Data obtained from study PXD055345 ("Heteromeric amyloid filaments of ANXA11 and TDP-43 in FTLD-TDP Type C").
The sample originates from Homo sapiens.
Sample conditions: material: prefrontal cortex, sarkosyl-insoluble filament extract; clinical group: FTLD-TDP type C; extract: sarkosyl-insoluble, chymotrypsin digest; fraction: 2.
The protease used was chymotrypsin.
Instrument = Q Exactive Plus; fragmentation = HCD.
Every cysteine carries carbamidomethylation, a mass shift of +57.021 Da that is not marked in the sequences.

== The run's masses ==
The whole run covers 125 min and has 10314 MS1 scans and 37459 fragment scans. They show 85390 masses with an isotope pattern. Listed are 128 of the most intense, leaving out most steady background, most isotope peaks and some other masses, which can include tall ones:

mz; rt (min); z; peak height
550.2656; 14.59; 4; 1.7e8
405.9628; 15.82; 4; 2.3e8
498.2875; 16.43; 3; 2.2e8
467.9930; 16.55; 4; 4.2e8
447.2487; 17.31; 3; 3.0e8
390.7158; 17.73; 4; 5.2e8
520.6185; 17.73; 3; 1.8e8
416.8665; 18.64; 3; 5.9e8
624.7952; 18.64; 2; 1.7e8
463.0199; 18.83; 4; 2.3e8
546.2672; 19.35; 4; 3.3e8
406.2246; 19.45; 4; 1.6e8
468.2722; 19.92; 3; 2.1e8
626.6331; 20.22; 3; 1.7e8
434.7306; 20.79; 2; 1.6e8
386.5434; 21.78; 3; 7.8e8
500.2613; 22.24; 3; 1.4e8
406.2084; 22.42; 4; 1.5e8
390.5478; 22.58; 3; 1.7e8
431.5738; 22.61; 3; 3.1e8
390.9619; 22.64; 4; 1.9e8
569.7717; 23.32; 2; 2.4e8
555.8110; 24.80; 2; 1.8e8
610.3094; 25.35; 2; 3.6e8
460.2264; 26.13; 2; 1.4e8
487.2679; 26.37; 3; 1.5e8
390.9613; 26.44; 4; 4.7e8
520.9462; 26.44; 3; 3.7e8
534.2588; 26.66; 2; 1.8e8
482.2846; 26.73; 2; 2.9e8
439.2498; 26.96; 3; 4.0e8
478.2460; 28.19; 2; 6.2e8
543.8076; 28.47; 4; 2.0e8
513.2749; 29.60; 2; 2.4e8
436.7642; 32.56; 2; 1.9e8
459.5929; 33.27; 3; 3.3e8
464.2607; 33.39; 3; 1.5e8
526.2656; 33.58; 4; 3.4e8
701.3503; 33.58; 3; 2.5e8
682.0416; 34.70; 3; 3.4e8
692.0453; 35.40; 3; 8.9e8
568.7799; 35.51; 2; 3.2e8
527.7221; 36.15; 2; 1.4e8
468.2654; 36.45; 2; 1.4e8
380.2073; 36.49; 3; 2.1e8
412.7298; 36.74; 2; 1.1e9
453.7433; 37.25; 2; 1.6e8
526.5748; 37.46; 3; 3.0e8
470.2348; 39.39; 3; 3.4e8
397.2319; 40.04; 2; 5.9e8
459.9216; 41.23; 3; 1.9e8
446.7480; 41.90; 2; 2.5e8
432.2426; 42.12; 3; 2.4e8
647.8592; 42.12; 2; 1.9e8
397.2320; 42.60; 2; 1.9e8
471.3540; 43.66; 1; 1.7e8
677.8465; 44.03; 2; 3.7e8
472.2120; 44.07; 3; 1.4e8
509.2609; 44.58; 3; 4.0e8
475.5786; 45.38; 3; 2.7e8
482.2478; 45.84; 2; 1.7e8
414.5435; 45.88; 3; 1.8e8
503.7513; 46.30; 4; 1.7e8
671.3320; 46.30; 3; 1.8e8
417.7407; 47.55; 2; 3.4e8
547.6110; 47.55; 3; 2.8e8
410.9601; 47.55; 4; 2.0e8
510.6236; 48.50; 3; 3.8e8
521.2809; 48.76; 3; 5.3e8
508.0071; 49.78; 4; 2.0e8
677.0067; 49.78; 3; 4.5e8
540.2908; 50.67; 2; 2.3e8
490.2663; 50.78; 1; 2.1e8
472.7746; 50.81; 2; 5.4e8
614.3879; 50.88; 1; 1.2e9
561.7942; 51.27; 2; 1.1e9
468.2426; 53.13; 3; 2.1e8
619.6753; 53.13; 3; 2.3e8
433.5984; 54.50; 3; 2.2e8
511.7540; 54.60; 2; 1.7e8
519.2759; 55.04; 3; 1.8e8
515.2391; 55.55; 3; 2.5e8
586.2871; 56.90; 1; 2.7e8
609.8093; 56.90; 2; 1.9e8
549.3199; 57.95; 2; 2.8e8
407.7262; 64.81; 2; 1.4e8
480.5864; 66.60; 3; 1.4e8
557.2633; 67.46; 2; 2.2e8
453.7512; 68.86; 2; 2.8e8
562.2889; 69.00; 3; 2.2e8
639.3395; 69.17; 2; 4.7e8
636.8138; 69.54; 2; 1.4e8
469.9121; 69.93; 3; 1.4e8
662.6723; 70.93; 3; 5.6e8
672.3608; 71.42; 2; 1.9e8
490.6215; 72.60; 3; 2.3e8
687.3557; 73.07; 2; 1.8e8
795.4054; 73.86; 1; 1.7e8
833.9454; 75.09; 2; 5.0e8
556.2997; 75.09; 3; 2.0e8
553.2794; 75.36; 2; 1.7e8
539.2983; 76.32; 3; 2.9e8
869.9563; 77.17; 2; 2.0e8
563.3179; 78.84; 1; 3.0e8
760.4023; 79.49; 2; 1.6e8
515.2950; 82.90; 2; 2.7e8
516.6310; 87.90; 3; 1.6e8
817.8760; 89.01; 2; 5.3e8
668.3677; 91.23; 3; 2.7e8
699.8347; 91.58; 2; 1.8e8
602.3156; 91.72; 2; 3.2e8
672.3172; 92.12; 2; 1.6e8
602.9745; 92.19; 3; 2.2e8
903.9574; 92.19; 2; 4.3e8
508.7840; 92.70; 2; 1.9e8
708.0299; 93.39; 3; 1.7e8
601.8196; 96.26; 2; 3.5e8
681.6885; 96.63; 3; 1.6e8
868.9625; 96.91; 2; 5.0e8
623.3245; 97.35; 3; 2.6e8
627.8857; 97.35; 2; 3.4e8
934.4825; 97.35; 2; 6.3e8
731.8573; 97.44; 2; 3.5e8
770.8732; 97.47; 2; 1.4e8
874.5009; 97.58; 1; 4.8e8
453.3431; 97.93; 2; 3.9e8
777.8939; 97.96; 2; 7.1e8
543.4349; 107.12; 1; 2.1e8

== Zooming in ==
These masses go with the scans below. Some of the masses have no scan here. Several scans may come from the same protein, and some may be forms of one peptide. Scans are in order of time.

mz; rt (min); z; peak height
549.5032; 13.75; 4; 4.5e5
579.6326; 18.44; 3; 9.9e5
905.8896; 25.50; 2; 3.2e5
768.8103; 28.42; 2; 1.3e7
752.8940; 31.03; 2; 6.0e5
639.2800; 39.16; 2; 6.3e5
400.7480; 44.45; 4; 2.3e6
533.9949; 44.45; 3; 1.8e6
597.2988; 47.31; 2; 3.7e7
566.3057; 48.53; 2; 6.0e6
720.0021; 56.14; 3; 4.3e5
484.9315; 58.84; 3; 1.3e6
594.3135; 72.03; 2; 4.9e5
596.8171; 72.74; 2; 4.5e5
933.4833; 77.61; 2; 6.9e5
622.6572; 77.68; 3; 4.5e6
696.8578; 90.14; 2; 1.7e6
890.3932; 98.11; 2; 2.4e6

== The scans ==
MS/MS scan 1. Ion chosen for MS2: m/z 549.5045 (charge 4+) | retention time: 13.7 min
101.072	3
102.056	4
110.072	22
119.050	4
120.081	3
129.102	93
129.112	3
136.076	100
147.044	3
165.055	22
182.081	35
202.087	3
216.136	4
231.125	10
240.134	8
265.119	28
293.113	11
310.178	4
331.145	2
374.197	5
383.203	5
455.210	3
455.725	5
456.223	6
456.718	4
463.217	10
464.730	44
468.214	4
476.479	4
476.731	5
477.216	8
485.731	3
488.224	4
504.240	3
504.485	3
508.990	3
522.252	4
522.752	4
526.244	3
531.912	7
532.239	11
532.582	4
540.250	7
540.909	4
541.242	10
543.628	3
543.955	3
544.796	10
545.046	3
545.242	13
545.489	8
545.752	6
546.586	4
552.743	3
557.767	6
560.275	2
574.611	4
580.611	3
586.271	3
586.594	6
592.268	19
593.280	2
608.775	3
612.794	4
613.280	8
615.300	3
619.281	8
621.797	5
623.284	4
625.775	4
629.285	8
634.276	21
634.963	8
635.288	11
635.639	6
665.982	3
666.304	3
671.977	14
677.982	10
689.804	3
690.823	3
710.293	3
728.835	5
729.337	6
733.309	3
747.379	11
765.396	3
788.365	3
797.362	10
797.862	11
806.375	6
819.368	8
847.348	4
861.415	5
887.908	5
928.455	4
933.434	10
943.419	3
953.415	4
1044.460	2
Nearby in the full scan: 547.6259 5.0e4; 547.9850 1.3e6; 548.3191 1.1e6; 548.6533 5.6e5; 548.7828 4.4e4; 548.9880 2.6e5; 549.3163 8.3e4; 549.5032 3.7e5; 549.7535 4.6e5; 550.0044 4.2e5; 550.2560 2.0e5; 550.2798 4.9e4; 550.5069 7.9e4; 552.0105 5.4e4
Call: YEKHGNSHQGEPRDYSKY - 0.99
From: Keratin, type I cytoskeletal 10 (KRT10, P13645) (or a close relative), a common contaminant
Annotated peaks: immonium Q = 101.072, immonium E = 102.056, immonium H = 110.072, immonium R = 129.112, immonium Y = 136.076, y1+ = 182.081, internal-SK = 216.136, a2+ = 265.119, b2+ = 293.113, y2+ = 310.178, internal-EPR = 383.203, y7-H2O++ = 455.725, y7-NH3++ = 456.223, y7++ = 464.730, b8-H2O++ = 468.214, y16++++ = 476.479, y16++++ iso1 = 476.731, b8++ = 477.216, b9-H2O++ = 532.239, b4-H2O+ = 540.250, b9++ = 541.242, prec-NH3++++ = 545.242, prec-NH3++++ iso1 = 545.489, y14+++ = 546.586, y9++ = 557.767, y4+ = 560.275, y15+++ = 592.268, y10-H2O++ = 612.794, y10-NH3++ = 613.280, b5+ = 615.300, internal-PRDYS = 619.281, y10++ = 621.797, b11-NH3++ = 625.775, b16+++ = 629.285, b11++ = 634.276, y16+++ = 634.963, b17+++ = 671.977, y17+++ = 677.982, b6+ = 729.337, internal-PRDYSK = 747.379, y14++ = 819.368, y15++ = 887.908, y7+ = 928.455, b16++ = 943.419, b8+ = 953.415

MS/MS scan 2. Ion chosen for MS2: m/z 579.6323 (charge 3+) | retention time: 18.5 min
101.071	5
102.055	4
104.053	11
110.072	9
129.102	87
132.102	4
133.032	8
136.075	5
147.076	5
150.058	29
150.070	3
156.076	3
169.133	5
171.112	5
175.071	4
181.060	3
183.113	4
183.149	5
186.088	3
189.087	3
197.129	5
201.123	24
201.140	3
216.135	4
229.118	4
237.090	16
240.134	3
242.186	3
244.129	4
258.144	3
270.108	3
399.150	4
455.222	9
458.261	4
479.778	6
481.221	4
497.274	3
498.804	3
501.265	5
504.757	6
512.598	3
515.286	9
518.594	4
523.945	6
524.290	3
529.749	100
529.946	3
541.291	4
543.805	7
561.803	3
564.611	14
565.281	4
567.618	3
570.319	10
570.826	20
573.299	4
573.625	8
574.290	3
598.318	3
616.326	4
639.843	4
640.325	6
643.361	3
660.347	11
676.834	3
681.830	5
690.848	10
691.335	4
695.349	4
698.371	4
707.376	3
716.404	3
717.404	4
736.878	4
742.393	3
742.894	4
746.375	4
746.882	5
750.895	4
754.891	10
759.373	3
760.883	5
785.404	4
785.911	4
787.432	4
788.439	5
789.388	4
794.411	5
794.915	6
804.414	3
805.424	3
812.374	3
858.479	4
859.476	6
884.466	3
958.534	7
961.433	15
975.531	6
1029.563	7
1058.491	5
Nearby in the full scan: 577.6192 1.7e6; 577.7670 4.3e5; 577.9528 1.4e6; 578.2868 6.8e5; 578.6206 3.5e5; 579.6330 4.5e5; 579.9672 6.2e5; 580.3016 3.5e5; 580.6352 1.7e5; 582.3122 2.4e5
Call: DLKTGTVKKEGQQSSM - 0.99
From: Aryl hydrocarbon receptor nuclear translocator 2 (ARNT2, Q9HBZ2) (or a close relative)
Annotated peaks: immonium Q = 101.071, immonium E = 102.055, immonium M = 104.053, y1+ = 150.058, a2+ = 201.123, b2+ = 229.118, y2+ = 237.090, b5++ = 258.144, b4+ = 458.261, b5-H2O+ = 497.274, b5+ = 515.286, y15+++ = 541.291, b11-H2O++ = 570.319, b11-NH3++ = 570.826, prec-H2O+++ = 573.625, b6-H2O+ = 598.318, b6+ = 616.326, y12++ = 640.325, b12++ = 643.361, y13-H2O++ = 681.830, y13++ = 690.848, b7-NH3+ = 698.371, b13++ = 707.376, b14-NH3++ = 742.393, b14-NH3++ iso1 = 742.894, y14-NH3++ = 746.375, y14-NH3++ iso1 = 746.882, b14++ = 750.895, y14++ = 754.891, b15-H2O++ = 785.404, b15-NH3++ = 785.911, b15++ = 794.411, b15++ iso1 = 794.915

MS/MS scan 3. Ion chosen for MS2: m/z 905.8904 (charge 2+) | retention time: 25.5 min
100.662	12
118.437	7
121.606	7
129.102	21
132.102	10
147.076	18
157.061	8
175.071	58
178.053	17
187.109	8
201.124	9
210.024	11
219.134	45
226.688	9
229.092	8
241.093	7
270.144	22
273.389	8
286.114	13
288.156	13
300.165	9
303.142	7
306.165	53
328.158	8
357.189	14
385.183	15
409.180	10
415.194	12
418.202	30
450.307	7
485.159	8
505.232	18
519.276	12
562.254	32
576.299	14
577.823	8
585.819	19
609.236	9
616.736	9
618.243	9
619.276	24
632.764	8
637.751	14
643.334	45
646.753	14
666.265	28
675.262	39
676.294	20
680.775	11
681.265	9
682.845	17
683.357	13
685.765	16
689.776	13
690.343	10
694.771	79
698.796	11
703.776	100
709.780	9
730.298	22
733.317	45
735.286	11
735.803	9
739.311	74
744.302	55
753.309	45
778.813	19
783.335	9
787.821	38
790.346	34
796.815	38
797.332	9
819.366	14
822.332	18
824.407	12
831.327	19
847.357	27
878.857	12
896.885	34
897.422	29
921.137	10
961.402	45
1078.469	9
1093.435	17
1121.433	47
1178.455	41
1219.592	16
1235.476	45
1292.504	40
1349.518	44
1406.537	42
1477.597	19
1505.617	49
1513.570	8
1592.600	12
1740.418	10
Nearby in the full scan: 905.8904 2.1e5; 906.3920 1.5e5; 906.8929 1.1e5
Call: SSSRSGGGGGGGGCGGGGGVSSL - 0.99
From: Keratin, type I cytoskeletal 10 (KRT10, P13645) (or a close relative), a common contaminant
Annotated peaks: y1+ = 132.102, a2+ = 147.076, b2-H2O+ = 157.061, b2+ = 175.071, internal-VS = 187.109, y2-H2O+ = 201.124, y2+ = 219.134, internal-GGGG = 229.092, y3-H2O+ = 288.156, y3+ = 306.165, b4+ = 418.202, b5+ = 505.232, y6+ = 519.276, b6+ = 562.254, y7+ = 576.299, b16-H2O++ = 609.236, b16++ = 618.243, b7+ = 619.276, b17-H2O++ = 637.751, b17++ = 646.753, b18-H2O++ = 666.265, b18++ = 675.262, b8+ = 676.294, y9+ = 690.343, b19-H2O++ = 694.771, b19++ = 703.776, b9+ = 733.317, b20-H2O++ = 744.302, b20++ = 753.309, b21-H2O++ = 787.821, b10+ = 790.346, b21++ = 796.815, a11+ = 819.366, b22-H2O++ = 831.327, b11+ = 847.357, prec-H2O++ = 896.885, b13+ = 961.402, y14+ = 1078.469, a14+ = 1093.435, b14+ = 1121.433, b15+ = 1178.455, b16+ = 1235.476, b17+ = 1292.504, b18+ = 1349.518, b19+ = 1406.537, b20+ = 1505.617

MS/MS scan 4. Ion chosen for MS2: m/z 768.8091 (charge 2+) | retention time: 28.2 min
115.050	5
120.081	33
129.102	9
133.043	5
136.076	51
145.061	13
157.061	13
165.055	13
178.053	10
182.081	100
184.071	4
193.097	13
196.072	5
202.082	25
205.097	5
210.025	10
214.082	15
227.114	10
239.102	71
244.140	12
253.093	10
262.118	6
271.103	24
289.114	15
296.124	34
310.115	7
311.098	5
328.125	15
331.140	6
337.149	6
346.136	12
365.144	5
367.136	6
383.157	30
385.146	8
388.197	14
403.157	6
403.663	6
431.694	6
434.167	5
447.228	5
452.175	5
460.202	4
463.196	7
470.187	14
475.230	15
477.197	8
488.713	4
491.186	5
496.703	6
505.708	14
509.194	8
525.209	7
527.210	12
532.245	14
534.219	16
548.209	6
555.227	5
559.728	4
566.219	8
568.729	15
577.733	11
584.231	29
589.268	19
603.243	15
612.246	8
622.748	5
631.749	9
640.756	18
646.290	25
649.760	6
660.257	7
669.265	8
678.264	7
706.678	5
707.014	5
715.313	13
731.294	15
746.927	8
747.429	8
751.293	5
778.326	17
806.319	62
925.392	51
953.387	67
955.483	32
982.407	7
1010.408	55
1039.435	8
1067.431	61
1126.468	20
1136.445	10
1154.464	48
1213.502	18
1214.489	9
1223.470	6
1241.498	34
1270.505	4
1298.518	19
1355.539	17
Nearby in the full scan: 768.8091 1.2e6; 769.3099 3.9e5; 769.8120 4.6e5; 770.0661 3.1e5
Call: SRGSSGGGCFGGSSGGY - 0.99
From: Keratin, type I cytoskeletal 10 (KRT10, P13645) (or a close relative), a common contaminant
Annotated peaks: internal-GG = 115.050, immonium F = 120.081, immonium C(cam) = 133.043, immonium Y = 136.076, internal-GS = 145.061, y1+ = 182.081, internal-SGG-H2O = 184.071, internal-SGG = 202.082, internal-FG = 205.097, b2-NH3+ = 227.114, y2+ = 239.102, b2+ = 244.140, internal-FGG = 262.118, internal-GSSG = 289.114, y3+ = 296.124, y4-H2O+ = 365.144, y4+ = 383.157, b4+ = 388.197, b9++ = 403.663, a5+ = 447.228, y5-H2O+ = 452.175, y5+ = 470.187, b5+ = 475.230, b10++ = 477.197, b11-H2O++ = 496.703, b11++ = 505.708, y6-H2O+ = 509.194, b12-H2O++ = 525.209, y6+ = 527.210, b6+ = 532.245, b12++ = 534.219, y7-H2O+ = 566.219, b13-H2O++ = 568.729, b13++ = 577.733, y7+ = 584.231, b7+ = 589.268, b14-H2O++ = 612.246, b15-H2O++ = 640.756, b8+ = 646.290, b15++ = 649.760, b16-H2O++ = 669.265, y8+ = 731.294, a9+ = 778.326, b9+ = 806.319, a10+ = 925.392, b10+ = 953.387, b11+ = 1010.408, a12+ = 1039.435, b12+ = 1067.431, a13+ = 1126.468, b13-H2O+ = 1136.445, b13+ = 1154.464, a14+ = 1213.502, b14+ = 1241.498, b15+ = 1298.518, b16+ = 1355.539

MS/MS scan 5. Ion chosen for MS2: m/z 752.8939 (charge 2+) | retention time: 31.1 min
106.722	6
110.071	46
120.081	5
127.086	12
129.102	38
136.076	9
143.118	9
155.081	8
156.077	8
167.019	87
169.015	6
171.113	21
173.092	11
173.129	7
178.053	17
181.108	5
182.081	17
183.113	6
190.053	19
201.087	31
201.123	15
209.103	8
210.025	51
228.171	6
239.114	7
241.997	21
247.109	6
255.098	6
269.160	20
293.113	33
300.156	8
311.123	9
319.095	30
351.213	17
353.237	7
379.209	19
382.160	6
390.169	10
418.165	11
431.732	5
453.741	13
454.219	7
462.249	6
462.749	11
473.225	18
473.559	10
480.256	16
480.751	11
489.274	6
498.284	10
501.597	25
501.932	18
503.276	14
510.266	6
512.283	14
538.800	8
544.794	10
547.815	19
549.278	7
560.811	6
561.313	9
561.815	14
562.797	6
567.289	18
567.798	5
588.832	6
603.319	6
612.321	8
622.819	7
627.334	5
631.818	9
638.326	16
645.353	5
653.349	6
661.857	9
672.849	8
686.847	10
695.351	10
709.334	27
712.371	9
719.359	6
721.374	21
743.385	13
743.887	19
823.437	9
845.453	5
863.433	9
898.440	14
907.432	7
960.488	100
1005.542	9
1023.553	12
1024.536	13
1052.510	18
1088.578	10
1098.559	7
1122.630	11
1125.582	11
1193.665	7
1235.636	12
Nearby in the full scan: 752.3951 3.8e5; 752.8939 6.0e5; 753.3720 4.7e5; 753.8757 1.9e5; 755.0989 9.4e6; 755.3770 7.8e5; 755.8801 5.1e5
Call: VAAHTSAGKTVVAEY with an M+1 precursor - 0.99
From: Superkiller complex protein 2 (SKIC2, Q15477)
Annotated peaks: immonium H = 110.071, immonium Y = 136.076, a2+ = 143.118, b2+ = 171.113, y1+ = 182.081, y2-H2O+ = 293.113, internal-VAE = 300.156, y2+ = 311.123, a4+ = 351.213, b4+ = 379.209, y3+ = 382.160, b10-H2O++ = 453.741, b5-H2O+ = 462.249, b10++ = 462.749, b5+ = 480.256, b11-H2O++ = 503.276, b11++ = 512.283, b6-H2O+ = 549.278, b12++ = 561.815, b6+ = 567.289, y12-H2O++ = 622.819, y12++ = 631.818, b7+ = 638.326, b14-NH3++ = 653.349, b14++ = 661.857, b8+ = 695.351, prec-H2O++ = 743.385, prec-NH3++ = 743.887, b9+ = 823.437, b11-H2O+ = 1005.542, b11+ = 1023.553, y10+ = 1024.536, b12+ = 1122.630, y11+ = 1125.582, b13+ = 1193.665

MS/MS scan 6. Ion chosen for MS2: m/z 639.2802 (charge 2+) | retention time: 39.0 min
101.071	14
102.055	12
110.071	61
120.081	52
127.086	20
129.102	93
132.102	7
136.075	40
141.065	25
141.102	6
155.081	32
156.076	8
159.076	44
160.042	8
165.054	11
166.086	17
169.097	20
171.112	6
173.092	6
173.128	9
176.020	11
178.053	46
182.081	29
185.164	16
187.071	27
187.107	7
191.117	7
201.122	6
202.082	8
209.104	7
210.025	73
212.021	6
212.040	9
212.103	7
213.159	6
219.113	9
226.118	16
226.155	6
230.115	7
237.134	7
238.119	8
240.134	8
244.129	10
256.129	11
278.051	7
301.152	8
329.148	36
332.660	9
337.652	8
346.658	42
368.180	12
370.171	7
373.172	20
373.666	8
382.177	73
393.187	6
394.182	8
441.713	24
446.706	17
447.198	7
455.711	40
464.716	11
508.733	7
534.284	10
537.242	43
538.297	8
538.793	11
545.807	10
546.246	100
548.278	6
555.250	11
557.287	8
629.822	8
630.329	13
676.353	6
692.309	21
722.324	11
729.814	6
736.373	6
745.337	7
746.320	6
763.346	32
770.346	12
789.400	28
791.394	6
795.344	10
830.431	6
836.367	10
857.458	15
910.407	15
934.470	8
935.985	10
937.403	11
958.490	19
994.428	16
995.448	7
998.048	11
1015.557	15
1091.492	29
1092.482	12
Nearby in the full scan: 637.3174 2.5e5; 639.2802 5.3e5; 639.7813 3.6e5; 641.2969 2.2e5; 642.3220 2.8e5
Call: GEPGTNGQHAFY - 0.99
From: Glucose-6-phosphate isomerase (GPI, P06744)
Annotated peaks: immonium Q = 101.071, immonium E = 102.055, immonium H = 110.071, immonium F = 120.081, immonium Y = 136.075, a2+ = 159.076, y1+ = 182.081, b2+ = 187.071, a3+ = 256.129, y2+ = 329.148, internal-PGTN = 370.171, y3-H2O+ = 382.177, internal-GQHA = 394.182, y4+ = 537.242, y10++ = 546.246, internal-PGTNGQ = 555.250, y6+ = 722.324, y7+ = 836.367, y8+ = 937.403, y9+ = 994.428, y10+ = 1091.492

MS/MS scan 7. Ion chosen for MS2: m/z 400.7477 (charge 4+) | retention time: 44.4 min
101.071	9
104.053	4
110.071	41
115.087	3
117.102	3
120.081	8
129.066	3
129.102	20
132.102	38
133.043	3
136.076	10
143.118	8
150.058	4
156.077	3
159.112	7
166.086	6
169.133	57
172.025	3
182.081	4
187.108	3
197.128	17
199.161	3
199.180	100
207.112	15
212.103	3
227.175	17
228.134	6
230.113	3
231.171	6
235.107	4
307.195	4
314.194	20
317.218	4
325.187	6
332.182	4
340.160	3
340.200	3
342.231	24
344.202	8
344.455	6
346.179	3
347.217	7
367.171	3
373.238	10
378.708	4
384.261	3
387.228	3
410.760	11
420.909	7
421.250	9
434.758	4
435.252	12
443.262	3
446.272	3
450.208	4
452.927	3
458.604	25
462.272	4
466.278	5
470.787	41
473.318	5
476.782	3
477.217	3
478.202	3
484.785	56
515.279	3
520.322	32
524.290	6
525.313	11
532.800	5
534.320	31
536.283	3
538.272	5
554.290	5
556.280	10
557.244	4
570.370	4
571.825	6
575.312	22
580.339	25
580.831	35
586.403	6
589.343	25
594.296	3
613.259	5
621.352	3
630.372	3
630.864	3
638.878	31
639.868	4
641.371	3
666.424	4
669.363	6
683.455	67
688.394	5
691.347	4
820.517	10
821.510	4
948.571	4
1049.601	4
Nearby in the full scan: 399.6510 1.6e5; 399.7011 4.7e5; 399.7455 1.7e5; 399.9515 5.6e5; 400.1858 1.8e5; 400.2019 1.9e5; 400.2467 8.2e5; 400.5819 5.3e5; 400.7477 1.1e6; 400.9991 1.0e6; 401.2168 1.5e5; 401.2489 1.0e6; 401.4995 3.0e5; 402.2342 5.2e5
Call: LIPVQTQHPIRKGL - 0.99
From: Glucose-6-phosphate isomerase (GPI, P06744)
Annotated peaks: immonium Q = 101.071, immonium H = 110.071, y1+ = 132.102, y3++ = 159.112, internal-PV-CO = 169.133, internal-PV = 197.128, a2+ = 199.180, internal-QT-H2O = 212.103, b2+ = 227.175, internal-VQ = 228.134, internal-QT = 230.113, y3+ = 317.218, internal-PVQ = 325.187, y6++ = 342.231, internal-TQH = 367.171, y7++ = 410.760, y12+++ = 458.604, y8-NH3++ = 466.278, y4+ = 473.318, y9++ = 525.313, internal-PVQTQ = 554.290, y10-H2O++ = 580.339, y10-NH3++ = 580.831, y5+ = 586.403, y10++ = 589.343, y11++ = 638.878, y6-NH3+ = 666.424, y6+ = 683.455, internal-PVQTQH = 691.347, y7+ = 820.517, y8+ = 948.571

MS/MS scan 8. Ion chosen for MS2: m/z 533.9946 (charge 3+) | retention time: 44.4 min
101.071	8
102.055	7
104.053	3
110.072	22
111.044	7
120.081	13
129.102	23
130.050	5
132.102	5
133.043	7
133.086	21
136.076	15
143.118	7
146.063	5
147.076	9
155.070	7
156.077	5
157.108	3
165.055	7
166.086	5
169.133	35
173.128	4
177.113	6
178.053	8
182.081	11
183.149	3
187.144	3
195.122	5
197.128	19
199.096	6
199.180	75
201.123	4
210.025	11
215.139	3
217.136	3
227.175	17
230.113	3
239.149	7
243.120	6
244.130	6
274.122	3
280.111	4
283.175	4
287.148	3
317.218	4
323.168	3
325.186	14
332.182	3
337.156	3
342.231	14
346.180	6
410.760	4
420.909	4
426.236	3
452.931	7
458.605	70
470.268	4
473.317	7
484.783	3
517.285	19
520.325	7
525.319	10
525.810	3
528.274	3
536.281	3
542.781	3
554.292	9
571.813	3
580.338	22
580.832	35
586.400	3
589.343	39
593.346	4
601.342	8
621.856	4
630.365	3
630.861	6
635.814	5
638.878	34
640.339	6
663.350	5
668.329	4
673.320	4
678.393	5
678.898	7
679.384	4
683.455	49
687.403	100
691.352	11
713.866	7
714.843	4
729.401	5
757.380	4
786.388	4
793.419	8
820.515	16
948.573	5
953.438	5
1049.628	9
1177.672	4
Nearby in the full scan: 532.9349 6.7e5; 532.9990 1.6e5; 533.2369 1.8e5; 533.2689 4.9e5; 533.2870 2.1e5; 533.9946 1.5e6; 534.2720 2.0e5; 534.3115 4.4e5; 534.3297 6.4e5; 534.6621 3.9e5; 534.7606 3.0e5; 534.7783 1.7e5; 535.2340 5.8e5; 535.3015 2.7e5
The same neutral mass as scan 7, at another charge and at about the same time. Shared peaks include scan 7's y6+, y6++, y7+, y7++, y8+, y10++, y11++ and y12+++.
Call: LIPVQTQHPIRKGL - 0.99
From: Glucose-6-phosphate isomerase (GPI, P06744)
Annotated peaks: immonium Q = 101.071, immonium H = 110.072, y1+ = 132.102, internal-PV-CO = 169.133, internal-PV = 197.128, a2+ = 199.180, b2+ = 227.175, internal-QT = 230.113, y3+ = 317.218, internal-PVQ = 325.186, y6++ = 342.231, y7++ = 410.760, internal-PVQT = 426.236, y12+++ = 458.605, y4+ = 473.317, internal-PVQTQ = 554.292, y10-H2O++ = 580.338, y10-NH3++ = 580.832, y5+ = 586.400, y10++ = 589.343, y11-NH3++ = 630.365, y11++ = 638.878, y12-H2O++ = 678.393, y12-H2O++ iso1 = 678.898, y6+ = 683.455, y12++ = 687.403, internal-PVQTQH = 691.352, y7+ = 820.515, y8+ = 948.573, y9+ = 1049.628, y10+ = 1177.672

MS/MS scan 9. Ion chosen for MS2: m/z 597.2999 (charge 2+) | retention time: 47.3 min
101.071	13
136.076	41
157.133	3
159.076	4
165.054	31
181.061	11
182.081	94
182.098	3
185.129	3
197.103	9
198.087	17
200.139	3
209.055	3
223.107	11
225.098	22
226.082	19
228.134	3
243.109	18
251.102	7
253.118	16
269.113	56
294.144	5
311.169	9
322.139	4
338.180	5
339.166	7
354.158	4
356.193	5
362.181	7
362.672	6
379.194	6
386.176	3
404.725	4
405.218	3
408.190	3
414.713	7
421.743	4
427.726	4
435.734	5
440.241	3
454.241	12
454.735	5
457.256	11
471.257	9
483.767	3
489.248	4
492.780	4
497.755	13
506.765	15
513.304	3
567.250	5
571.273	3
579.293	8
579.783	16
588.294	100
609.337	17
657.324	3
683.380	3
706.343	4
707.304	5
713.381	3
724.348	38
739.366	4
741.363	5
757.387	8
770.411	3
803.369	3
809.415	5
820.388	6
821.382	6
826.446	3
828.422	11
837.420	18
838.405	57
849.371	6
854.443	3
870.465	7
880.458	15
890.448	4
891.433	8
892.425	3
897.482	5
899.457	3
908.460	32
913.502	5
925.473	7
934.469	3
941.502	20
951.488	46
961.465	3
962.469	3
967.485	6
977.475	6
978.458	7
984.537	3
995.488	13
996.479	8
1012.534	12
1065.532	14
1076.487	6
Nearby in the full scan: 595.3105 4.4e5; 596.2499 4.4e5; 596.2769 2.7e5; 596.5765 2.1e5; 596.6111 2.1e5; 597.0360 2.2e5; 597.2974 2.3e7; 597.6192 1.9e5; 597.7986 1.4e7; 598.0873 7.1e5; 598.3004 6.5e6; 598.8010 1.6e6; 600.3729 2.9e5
Call: QNLNDRLASY - 0.99
From: Keratin, type I cytoskeletal 10 (KRT10, P13645) (or a close relative), a common contaminant
Annotated peaks: a1+ = 101.071, immonium Y = 136.076, internal-LA-CO = 157.133, internal-AS = 159.076, y1+ = 182.081, internal-LA = 185.129, internal-NL-CO = 200.139, b2-H2O+ = 225.098, b2-NH3+ = 226.082, internal-NL = 228.134, b2+ = 243.109, y2-H2O+ = 251.102, y2+ = 269.113, y3-H2O+ = 322.139, b3-H2O+ = 338.180, b3-NH3+ = 339.166, b3+ = 356.193, b6-H2O++ = 362.181, b6-NH3++ = 362.672, internal-NDR = 386.176, b7++ = 427.726, b8-H2O++ = 454.241, b8-NH3++ = 454.735, b9-H2O++ = 497.755, b9++ = 506.765, b5-H2O+ = 567.250, prec-H2O++ = 588.294, y5+ = 609.337, b6+ = 741.363, y7-H2O+ = 820.388, y7-NH3+ = 821.382, b7-NH3+ = 837.420, y7+ = 838.405, b7+ = 854.443, b8-NH3+ = 908.460, y8-NH3+ = 934.469, y8+ = 951.488, b9-NH3+ = 995.488, y9+ = 1065.532

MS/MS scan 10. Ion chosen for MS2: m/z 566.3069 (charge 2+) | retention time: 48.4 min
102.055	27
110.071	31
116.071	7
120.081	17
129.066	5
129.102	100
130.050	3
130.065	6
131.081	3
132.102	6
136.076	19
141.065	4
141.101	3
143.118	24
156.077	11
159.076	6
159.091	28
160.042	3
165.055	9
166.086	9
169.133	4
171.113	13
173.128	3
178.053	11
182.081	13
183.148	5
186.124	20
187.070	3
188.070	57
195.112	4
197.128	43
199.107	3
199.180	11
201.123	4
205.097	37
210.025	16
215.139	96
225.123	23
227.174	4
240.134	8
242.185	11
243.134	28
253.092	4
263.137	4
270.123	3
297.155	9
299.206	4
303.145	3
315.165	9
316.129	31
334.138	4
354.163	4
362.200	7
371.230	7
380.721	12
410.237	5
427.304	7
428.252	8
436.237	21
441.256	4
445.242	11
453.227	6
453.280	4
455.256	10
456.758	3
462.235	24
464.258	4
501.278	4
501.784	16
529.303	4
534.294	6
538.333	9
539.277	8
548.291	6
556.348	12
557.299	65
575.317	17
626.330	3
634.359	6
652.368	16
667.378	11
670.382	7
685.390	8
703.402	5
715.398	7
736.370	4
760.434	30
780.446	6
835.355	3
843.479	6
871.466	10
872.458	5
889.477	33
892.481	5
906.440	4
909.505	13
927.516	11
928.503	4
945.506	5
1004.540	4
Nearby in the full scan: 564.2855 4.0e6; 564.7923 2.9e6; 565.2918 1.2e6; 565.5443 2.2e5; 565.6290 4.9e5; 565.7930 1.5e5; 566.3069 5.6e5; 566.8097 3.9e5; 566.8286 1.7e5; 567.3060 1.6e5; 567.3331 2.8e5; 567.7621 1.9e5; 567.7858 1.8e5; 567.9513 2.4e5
Call: ELEGKIKEW - 0.99
From: Keratin, type I cytoskeletal 10 (KRT10, P13645) (or a close relative), a common contaminant
Annotated peaks: a1+ = 102.055, internal-EG-CO = 159.076, immonium W = 159.091, internal-GK = 186.124, internal-EG = 187.070, y1+ = 205.097, a2+ = 215.139, b2-H2O+ = 225.123, internal-KI = 242.185, b2+ = 243.134, internal-EGK-H2O = 297.155, internal-GKI = 299.206, internal-EGK = 315.165, y2-H2O+ = 316.129, y2+ = 334.138, b3-H2O+ = 354.163, internal-IKE = 371.230, y6++ = 380.721, internal-GKIK = 427.304, internal-LEGK = 428.252, y7-H2O++ = 436.237, y7++ = 445.242, b8-H2O++ = 455.256, y3+ = 462.235, b8++ = 464.258, y8++ = 501.784, b5-H2O+ = 539.277, y4+ = 575.317, b6-H2O+ = 652.368, b6+ = 670.382, y6+ = 760.434, y7-H2O+ = 871.466, y7-NH3+ = 872.458, y7+ = 889.477, b8-H2O+ = 909.505, b8+ = 927.516

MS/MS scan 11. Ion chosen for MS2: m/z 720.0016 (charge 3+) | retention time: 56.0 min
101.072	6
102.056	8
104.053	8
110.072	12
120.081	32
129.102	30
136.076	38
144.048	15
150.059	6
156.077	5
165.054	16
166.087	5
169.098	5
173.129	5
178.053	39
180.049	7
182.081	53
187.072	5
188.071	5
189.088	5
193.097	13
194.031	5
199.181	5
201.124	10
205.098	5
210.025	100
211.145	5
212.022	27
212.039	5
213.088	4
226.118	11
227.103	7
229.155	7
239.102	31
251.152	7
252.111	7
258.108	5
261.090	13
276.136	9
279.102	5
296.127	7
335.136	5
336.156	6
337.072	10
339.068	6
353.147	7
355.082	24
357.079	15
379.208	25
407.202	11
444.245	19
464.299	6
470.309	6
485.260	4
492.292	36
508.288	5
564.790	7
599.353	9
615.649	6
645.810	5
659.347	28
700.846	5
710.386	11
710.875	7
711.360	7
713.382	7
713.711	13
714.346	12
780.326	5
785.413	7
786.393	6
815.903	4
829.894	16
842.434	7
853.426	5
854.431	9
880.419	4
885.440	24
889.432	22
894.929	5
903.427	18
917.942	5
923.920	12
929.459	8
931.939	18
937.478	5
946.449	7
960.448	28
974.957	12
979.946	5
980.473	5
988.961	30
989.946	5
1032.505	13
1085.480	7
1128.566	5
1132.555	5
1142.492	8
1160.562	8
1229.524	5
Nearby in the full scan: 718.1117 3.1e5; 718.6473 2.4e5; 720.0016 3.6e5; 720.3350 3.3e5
Call: RSLLEGEGSSGGGGRGGGSFGGGY - 0.99
From: Keratin, type I cytoskeletal 10 (KRT10, P13645) (or a close relative), a common contaminant
Annotated peaks: immonium E = 102.056, immonium F = 120.081, immonium Y = 136.076, y1+ = 182.081, y2+ = 239.102, y3+ = 296.127, y4-H2O+ = 335.136, y4+ = 353.147, b4+ = 470.309, b5+ = 599.353, b15++ = 700.846, y19++ = 780.326, b7+ = 785.413, b19++ = 829.894, b8+ = 842.434, b20++ = 903.427, b9+ = 929.459, b21++ = 931.939, b22++ = 960.448, b23-H2O++ = 979.946, b23++ = 988.961, y13+ = 1085.480, y14+ = 1142.492, y15+ = 1229.524

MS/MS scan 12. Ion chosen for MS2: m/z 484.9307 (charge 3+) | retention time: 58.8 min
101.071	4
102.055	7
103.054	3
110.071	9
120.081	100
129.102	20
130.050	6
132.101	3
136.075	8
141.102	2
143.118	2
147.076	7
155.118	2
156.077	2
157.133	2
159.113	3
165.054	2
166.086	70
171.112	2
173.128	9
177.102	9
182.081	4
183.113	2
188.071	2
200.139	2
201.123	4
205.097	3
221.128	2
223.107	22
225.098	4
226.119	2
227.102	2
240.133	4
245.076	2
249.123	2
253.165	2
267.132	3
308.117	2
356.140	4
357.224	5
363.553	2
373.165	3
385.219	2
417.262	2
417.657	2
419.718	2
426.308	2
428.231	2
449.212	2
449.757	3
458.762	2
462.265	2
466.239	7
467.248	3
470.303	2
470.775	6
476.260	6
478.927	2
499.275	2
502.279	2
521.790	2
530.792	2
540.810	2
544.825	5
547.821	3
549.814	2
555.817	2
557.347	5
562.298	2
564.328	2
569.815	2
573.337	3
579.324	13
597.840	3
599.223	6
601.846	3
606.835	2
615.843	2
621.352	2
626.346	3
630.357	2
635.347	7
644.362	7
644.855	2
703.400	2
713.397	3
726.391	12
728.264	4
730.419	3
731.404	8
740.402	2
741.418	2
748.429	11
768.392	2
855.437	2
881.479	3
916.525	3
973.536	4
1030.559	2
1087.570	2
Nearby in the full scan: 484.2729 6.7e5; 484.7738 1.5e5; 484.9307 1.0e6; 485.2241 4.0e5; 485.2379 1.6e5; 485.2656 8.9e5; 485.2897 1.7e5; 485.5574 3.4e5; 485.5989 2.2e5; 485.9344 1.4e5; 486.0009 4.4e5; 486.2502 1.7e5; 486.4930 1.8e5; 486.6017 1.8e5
Call: SLRISSSKGSLGGGF - 0.99
From: Keratin, type I cytoskeletal 10 (KRT10, P13645) (or a close relative), a common contaminant
Annotated peaks: immonium F = 120.081, internal-LG-CO = 143.118, y1+ = 166.086, internal-LG = 171.112, a2+ = 173.128, b2-H2O+ = 183.113, b2+ = 201.123, y2-H2O+ = 205.097, y2+ = 223.107, b3+ = 357.224, b9-H2O++ = 449.757, b9++ = 458.762, b4+ = 470.303, prec-H2O+++ = 478.927, b10++ = 502.279, b11-H2O++ = 549.814, b13-H2O++ = 606.835, b13++ = 615.843, b14-H2O++ = 635.347, b7-H2O+ = 713.397, b7+ = 731.404, b9+ = 916.525

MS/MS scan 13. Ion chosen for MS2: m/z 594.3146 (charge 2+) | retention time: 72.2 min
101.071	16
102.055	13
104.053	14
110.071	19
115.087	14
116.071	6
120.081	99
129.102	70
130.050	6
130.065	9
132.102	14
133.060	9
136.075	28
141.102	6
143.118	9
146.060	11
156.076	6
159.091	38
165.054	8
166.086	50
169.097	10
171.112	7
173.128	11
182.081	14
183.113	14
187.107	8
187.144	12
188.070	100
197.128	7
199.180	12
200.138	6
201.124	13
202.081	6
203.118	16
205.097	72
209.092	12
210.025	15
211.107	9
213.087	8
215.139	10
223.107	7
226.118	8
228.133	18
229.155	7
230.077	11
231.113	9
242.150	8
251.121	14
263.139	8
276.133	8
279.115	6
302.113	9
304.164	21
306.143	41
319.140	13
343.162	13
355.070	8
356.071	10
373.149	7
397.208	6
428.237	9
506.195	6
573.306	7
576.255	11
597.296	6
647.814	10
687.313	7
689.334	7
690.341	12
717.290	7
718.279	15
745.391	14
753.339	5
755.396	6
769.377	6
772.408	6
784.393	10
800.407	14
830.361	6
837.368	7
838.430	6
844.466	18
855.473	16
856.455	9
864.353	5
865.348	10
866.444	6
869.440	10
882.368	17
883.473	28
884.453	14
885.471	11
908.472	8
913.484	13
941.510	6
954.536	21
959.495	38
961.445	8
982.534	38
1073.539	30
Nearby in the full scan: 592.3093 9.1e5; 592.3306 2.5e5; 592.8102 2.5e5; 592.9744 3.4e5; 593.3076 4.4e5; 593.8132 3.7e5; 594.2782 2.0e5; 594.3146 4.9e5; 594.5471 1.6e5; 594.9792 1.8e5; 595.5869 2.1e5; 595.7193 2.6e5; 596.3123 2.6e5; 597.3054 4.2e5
Call: INDVERGVVW with an M+1 precursor - 0.99
From: Superkiller complex protein 2 (SKIC2, Q15477)
Annotated peaks: immonium E = 102.055, immonium W = 159.091, a2+ = 200.138, y1+ = 205.097, b2-NH3+ = 211.107, b2+ = 228.133, y2+ = 304.164, b3+ = 343.162, y6+ = 745.391, b7+ = 784.393, y7+ = 844.466, a8+ = 855.473, b8-NH3+ = 866.444, b8+ = 883.473, a9+ = 954.536, y8+ = 959.495, b9+ = 982.534, y9+ = 1073.539

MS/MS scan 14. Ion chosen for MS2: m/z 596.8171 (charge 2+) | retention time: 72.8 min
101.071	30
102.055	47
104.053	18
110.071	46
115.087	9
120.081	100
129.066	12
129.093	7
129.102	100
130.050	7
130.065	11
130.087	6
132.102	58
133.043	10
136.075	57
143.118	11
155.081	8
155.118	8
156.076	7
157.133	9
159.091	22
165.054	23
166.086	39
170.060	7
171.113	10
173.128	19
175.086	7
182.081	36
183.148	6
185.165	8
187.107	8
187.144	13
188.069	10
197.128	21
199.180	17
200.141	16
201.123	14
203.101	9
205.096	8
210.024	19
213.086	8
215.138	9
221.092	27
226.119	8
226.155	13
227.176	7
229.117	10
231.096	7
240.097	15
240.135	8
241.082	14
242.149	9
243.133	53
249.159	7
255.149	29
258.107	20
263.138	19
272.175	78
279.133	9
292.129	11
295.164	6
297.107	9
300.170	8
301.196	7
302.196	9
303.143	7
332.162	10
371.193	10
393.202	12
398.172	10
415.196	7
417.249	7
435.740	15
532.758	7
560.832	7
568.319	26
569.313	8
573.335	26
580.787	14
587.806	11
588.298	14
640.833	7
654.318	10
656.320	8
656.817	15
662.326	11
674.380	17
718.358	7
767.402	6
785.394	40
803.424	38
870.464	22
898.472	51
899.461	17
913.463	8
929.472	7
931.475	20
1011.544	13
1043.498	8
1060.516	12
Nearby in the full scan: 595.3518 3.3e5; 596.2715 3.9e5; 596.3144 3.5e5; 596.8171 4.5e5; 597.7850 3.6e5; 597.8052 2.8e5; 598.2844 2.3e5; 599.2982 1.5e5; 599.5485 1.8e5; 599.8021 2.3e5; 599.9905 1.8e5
Call: KPSFLTEQEL with an M+1 precursor - 0.99
From: Aryl hydrocarbon receptor nuclear translocator 2 (ARNT2, Q9HBZ2)
Annotated peaks: immonium Q = 101.071, immonium E = 102.055, immonium F = 120.081, y1+ = 132.102, b2+ = 226.155, y2-H2O+ = 243.133, y3-H2O+ = 371.193, b7-H2O++ = 393.202, b5+ = 573.335, prec-NH3++ = 587.806, b6+ = 674.380, b7+ = 803.424, b8-H2O+ = 913.463, b8+ = 931.475, b9-NH3+ = 1043.498, b9+ = 1060.516

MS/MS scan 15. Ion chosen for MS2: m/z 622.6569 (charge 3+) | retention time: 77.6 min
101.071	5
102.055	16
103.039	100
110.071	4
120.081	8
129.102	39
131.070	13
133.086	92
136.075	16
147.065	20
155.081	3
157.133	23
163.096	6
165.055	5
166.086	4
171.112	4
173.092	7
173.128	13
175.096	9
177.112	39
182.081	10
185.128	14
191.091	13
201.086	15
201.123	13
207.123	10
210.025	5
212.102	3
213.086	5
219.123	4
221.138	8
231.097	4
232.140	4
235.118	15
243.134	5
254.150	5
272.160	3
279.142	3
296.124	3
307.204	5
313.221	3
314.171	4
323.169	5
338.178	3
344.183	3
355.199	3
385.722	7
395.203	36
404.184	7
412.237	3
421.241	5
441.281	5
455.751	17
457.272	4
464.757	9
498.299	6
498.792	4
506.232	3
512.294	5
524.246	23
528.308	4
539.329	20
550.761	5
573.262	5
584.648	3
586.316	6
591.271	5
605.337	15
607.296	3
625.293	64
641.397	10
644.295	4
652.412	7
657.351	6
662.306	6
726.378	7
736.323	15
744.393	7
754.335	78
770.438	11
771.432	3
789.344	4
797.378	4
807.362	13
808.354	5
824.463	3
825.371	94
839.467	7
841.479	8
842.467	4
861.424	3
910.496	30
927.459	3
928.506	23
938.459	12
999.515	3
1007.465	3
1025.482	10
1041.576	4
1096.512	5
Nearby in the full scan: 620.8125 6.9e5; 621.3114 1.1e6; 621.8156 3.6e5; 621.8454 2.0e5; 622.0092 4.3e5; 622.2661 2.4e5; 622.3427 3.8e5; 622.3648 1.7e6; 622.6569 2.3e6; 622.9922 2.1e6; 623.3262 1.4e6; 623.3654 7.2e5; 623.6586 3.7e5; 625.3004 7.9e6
Call: ALKQSLEASLAETEGRY - 0.99
From: Keratin, type I cytoskeletal 10 (KRT10, P13645) (or a close relative), a common contaminant
Annotated peaks: immonium Q = 101.071, immonium E = 102.055, immonium Y = 136.075, a2+ = 157.133, internal-EA-CO = 173.092, internal-SL-CO = 173.128, y1+ = 182.081, b2+ = 185.128, internal-EA = 201.086, internal-SL = 201.123, internal-ET-H2O = 213.086, internal-ET = 231.097, internal-LE = 243.134, internal-ASL-H2O = 254.150, internal-ASL = 272.160, b3+ = 313.221, internal-LEA = 314.171, y2+ = 338.178, b7++ = 385.722, y3+ = 395.203, y7-H2O++ = 404.184, b8-H2O++ = 412.237, b8++ = 421.241, b4+ = 441.281, b9-H2O++ = 455.751, internal-LKQS = 457.272, b9++ = 464.757, y4-H2O+ = 506.232, b10-H2O++ = 512.294, y4+ = 524.246, b5+ = 528.308, y5+ = 625.293, b6+ = 641.397, y6-H2O+ = 736.323, y6+ = 754.335, b7+ = 770.438, y7-H2O+ = 807.362, y7-NH3+ = 808.354, y7+ = 825.371, b8+ = 841.479, b9-H2O+ = 910.496, b9+ = 928.506, y8+ = 938.459, y9-H2O+ = 1007.465, y9+ = 1025.482, y10+ = 1096.512

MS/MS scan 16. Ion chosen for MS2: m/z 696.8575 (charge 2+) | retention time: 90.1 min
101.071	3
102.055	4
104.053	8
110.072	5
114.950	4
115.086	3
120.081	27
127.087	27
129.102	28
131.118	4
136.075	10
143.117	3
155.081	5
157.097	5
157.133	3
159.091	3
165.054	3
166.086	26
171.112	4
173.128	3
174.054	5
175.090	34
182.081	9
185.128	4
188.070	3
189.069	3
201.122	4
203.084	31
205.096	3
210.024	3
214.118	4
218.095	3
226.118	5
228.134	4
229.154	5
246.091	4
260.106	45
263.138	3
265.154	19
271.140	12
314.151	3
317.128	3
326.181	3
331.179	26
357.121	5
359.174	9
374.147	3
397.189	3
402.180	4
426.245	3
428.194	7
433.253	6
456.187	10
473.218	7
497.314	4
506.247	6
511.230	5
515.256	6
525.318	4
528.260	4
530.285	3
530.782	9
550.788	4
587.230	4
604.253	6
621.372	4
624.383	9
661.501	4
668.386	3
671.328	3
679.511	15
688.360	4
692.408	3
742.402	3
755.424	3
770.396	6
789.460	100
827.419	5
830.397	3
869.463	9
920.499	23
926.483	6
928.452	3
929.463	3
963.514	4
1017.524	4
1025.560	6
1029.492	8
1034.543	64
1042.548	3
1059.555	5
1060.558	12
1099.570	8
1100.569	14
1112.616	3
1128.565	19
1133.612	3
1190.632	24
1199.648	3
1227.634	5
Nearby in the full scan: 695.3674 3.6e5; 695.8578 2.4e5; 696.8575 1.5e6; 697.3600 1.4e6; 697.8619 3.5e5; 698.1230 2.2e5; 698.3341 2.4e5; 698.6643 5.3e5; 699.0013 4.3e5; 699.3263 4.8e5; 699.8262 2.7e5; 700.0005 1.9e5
Call: AMGVNMPARTVVF - 0.99
From: Superkiller complex protein 2 (SKIC2, Q15477)
Annotated peaks: immonium M = 104.053, immonium F = 120.081, internal-GV-CO = 129.102, internal-GV = 157.097, y1+ = 166.086, internal-TV-CO = 173.128, a2+ = 175.090, internal-MG = 189.069, internal-TV = 201.122, b2+ = 203.084, internal-VN = 214.118, internal-NM-CO = 218.095, internal-NM = 246.091, b3+ = 260.106, y2+ = 265.154, internal-GVN = 271.140, a4+ = 331.179, b4+ = 359.174, internal-MGVN = 402.180, internal-PART = 426.245, b5-NH3+ = 456.187, b5+ = 473.218, b10-H2O++ = 506.247, b10++ = 515.256, b6-NH3+ = 587.230, b6+ = 604.253, y5+ = 621.372, internal-PARTVV = 624.383, y6+ = 692.408, y7+ = 789.460, y8+ = 920.499, b9+ = 928.452, y9-NH3+ = 1017.524, b10+ = 1029.492, y9+ = 1034.543, a11+ = 1100.569, b11+ = 1128.565, y10+ = 1133.612, y11+ = 1190.632, b12+ = 1227.634

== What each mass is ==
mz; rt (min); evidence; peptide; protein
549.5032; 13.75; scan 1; YEKHGNSHQGEPRDYSKY; KRT10 (or a close relative), a contaminant
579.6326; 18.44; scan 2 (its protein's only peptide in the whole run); DLKTGTVKKEGQQSSM; ARNT2 (or a close relative) (rests on one peptide)
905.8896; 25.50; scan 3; SSSRSGGGGGGGGCGGGGGVSSL; KRT10 (or a close relative), a contaminant
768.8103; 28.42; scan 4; SRGSSGGGCFGGSSGGY; KRT10 (or a close relative), a contaminant
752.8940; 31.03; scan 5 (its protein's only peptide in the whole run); VAAHTSAGKTVVAEY with an M+1 precursor; SKIC2 (rests on one peptide)
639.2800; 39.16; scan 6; GEPGTNGQHAFY; GPI
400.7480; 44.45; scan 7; LIPVQTQHPIRKGL; GPI
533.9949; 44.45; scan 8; LIPVQTQHPIRKGL; GPI
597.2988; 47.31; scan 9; QNLNDRLASY; KRT10 (or a close relative), a contaminant
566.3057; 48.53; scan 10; ELEGKIKEW; KRT10 (or a close relative), a contaminant
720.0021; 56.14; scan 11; RSLLEGEGSSGGGGRGGGSFGGGY; KRT10 (or a close relative), a contaminant
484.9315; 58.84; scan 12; SLRISSSKGSLGGGF; KRT10 (or a close relative), a contaminant
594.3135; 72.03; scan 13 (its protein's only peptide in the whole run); INDVERGVVW with an M+1 precursor; SKIC2 (rests on one peptide)
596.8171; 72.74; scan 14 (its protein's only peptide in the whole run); KPSFLTEQEL with an M+1 precursor; ARNT2 (rests on one peptide)
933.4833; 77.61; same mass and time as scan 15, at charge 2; ALKQSLEASLAETEGRY; KRT10 (or a close relative), a contaminant
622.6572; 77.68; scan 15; ALKQSLEASLAETEGRY; KRT10 (or a close relative), a contaminant
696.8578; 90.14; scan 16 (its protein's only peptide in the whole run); AMGVNMPARTVVF; SKIC2 (rests on one peptide)
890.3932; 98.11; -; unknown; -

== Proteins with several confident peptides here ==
- Scans 1, 3, 4, 9, 10, 11, 12 and 15: 8 peptides of Keratin, type I cytoskeletal 10 (KRT10, P13645), a common contaminant. These scans cover residues 12-47, 58-74, 151-160, 173-199, 384-400 and 450-473 of its 584 residues. 1 of the peptides could also come from a close relative.
- Scans 2 and 14: 2 peptides of Aryl hydrocarbon receptor nuclear translocator 2 (ARNT2, Q9HBZ2). These scans cover residues 129-138 and 212-227 of its 717 residues. 1 of the peptides could also come from a close relative.
- Scans 5, 13 and 16: 3 peptides of Superkiller complex protein 2 (SKIC2, Q15477). These scans cover residues 330-344, 428-437 and 666-678 of its 1246 residues.
- Scans 6, 7 and 8: 2 peptides of Glucose-6-phosphate isomerase (GPI, P06744). These scans cover residues 381-392 and 407-420 of its 558 residues.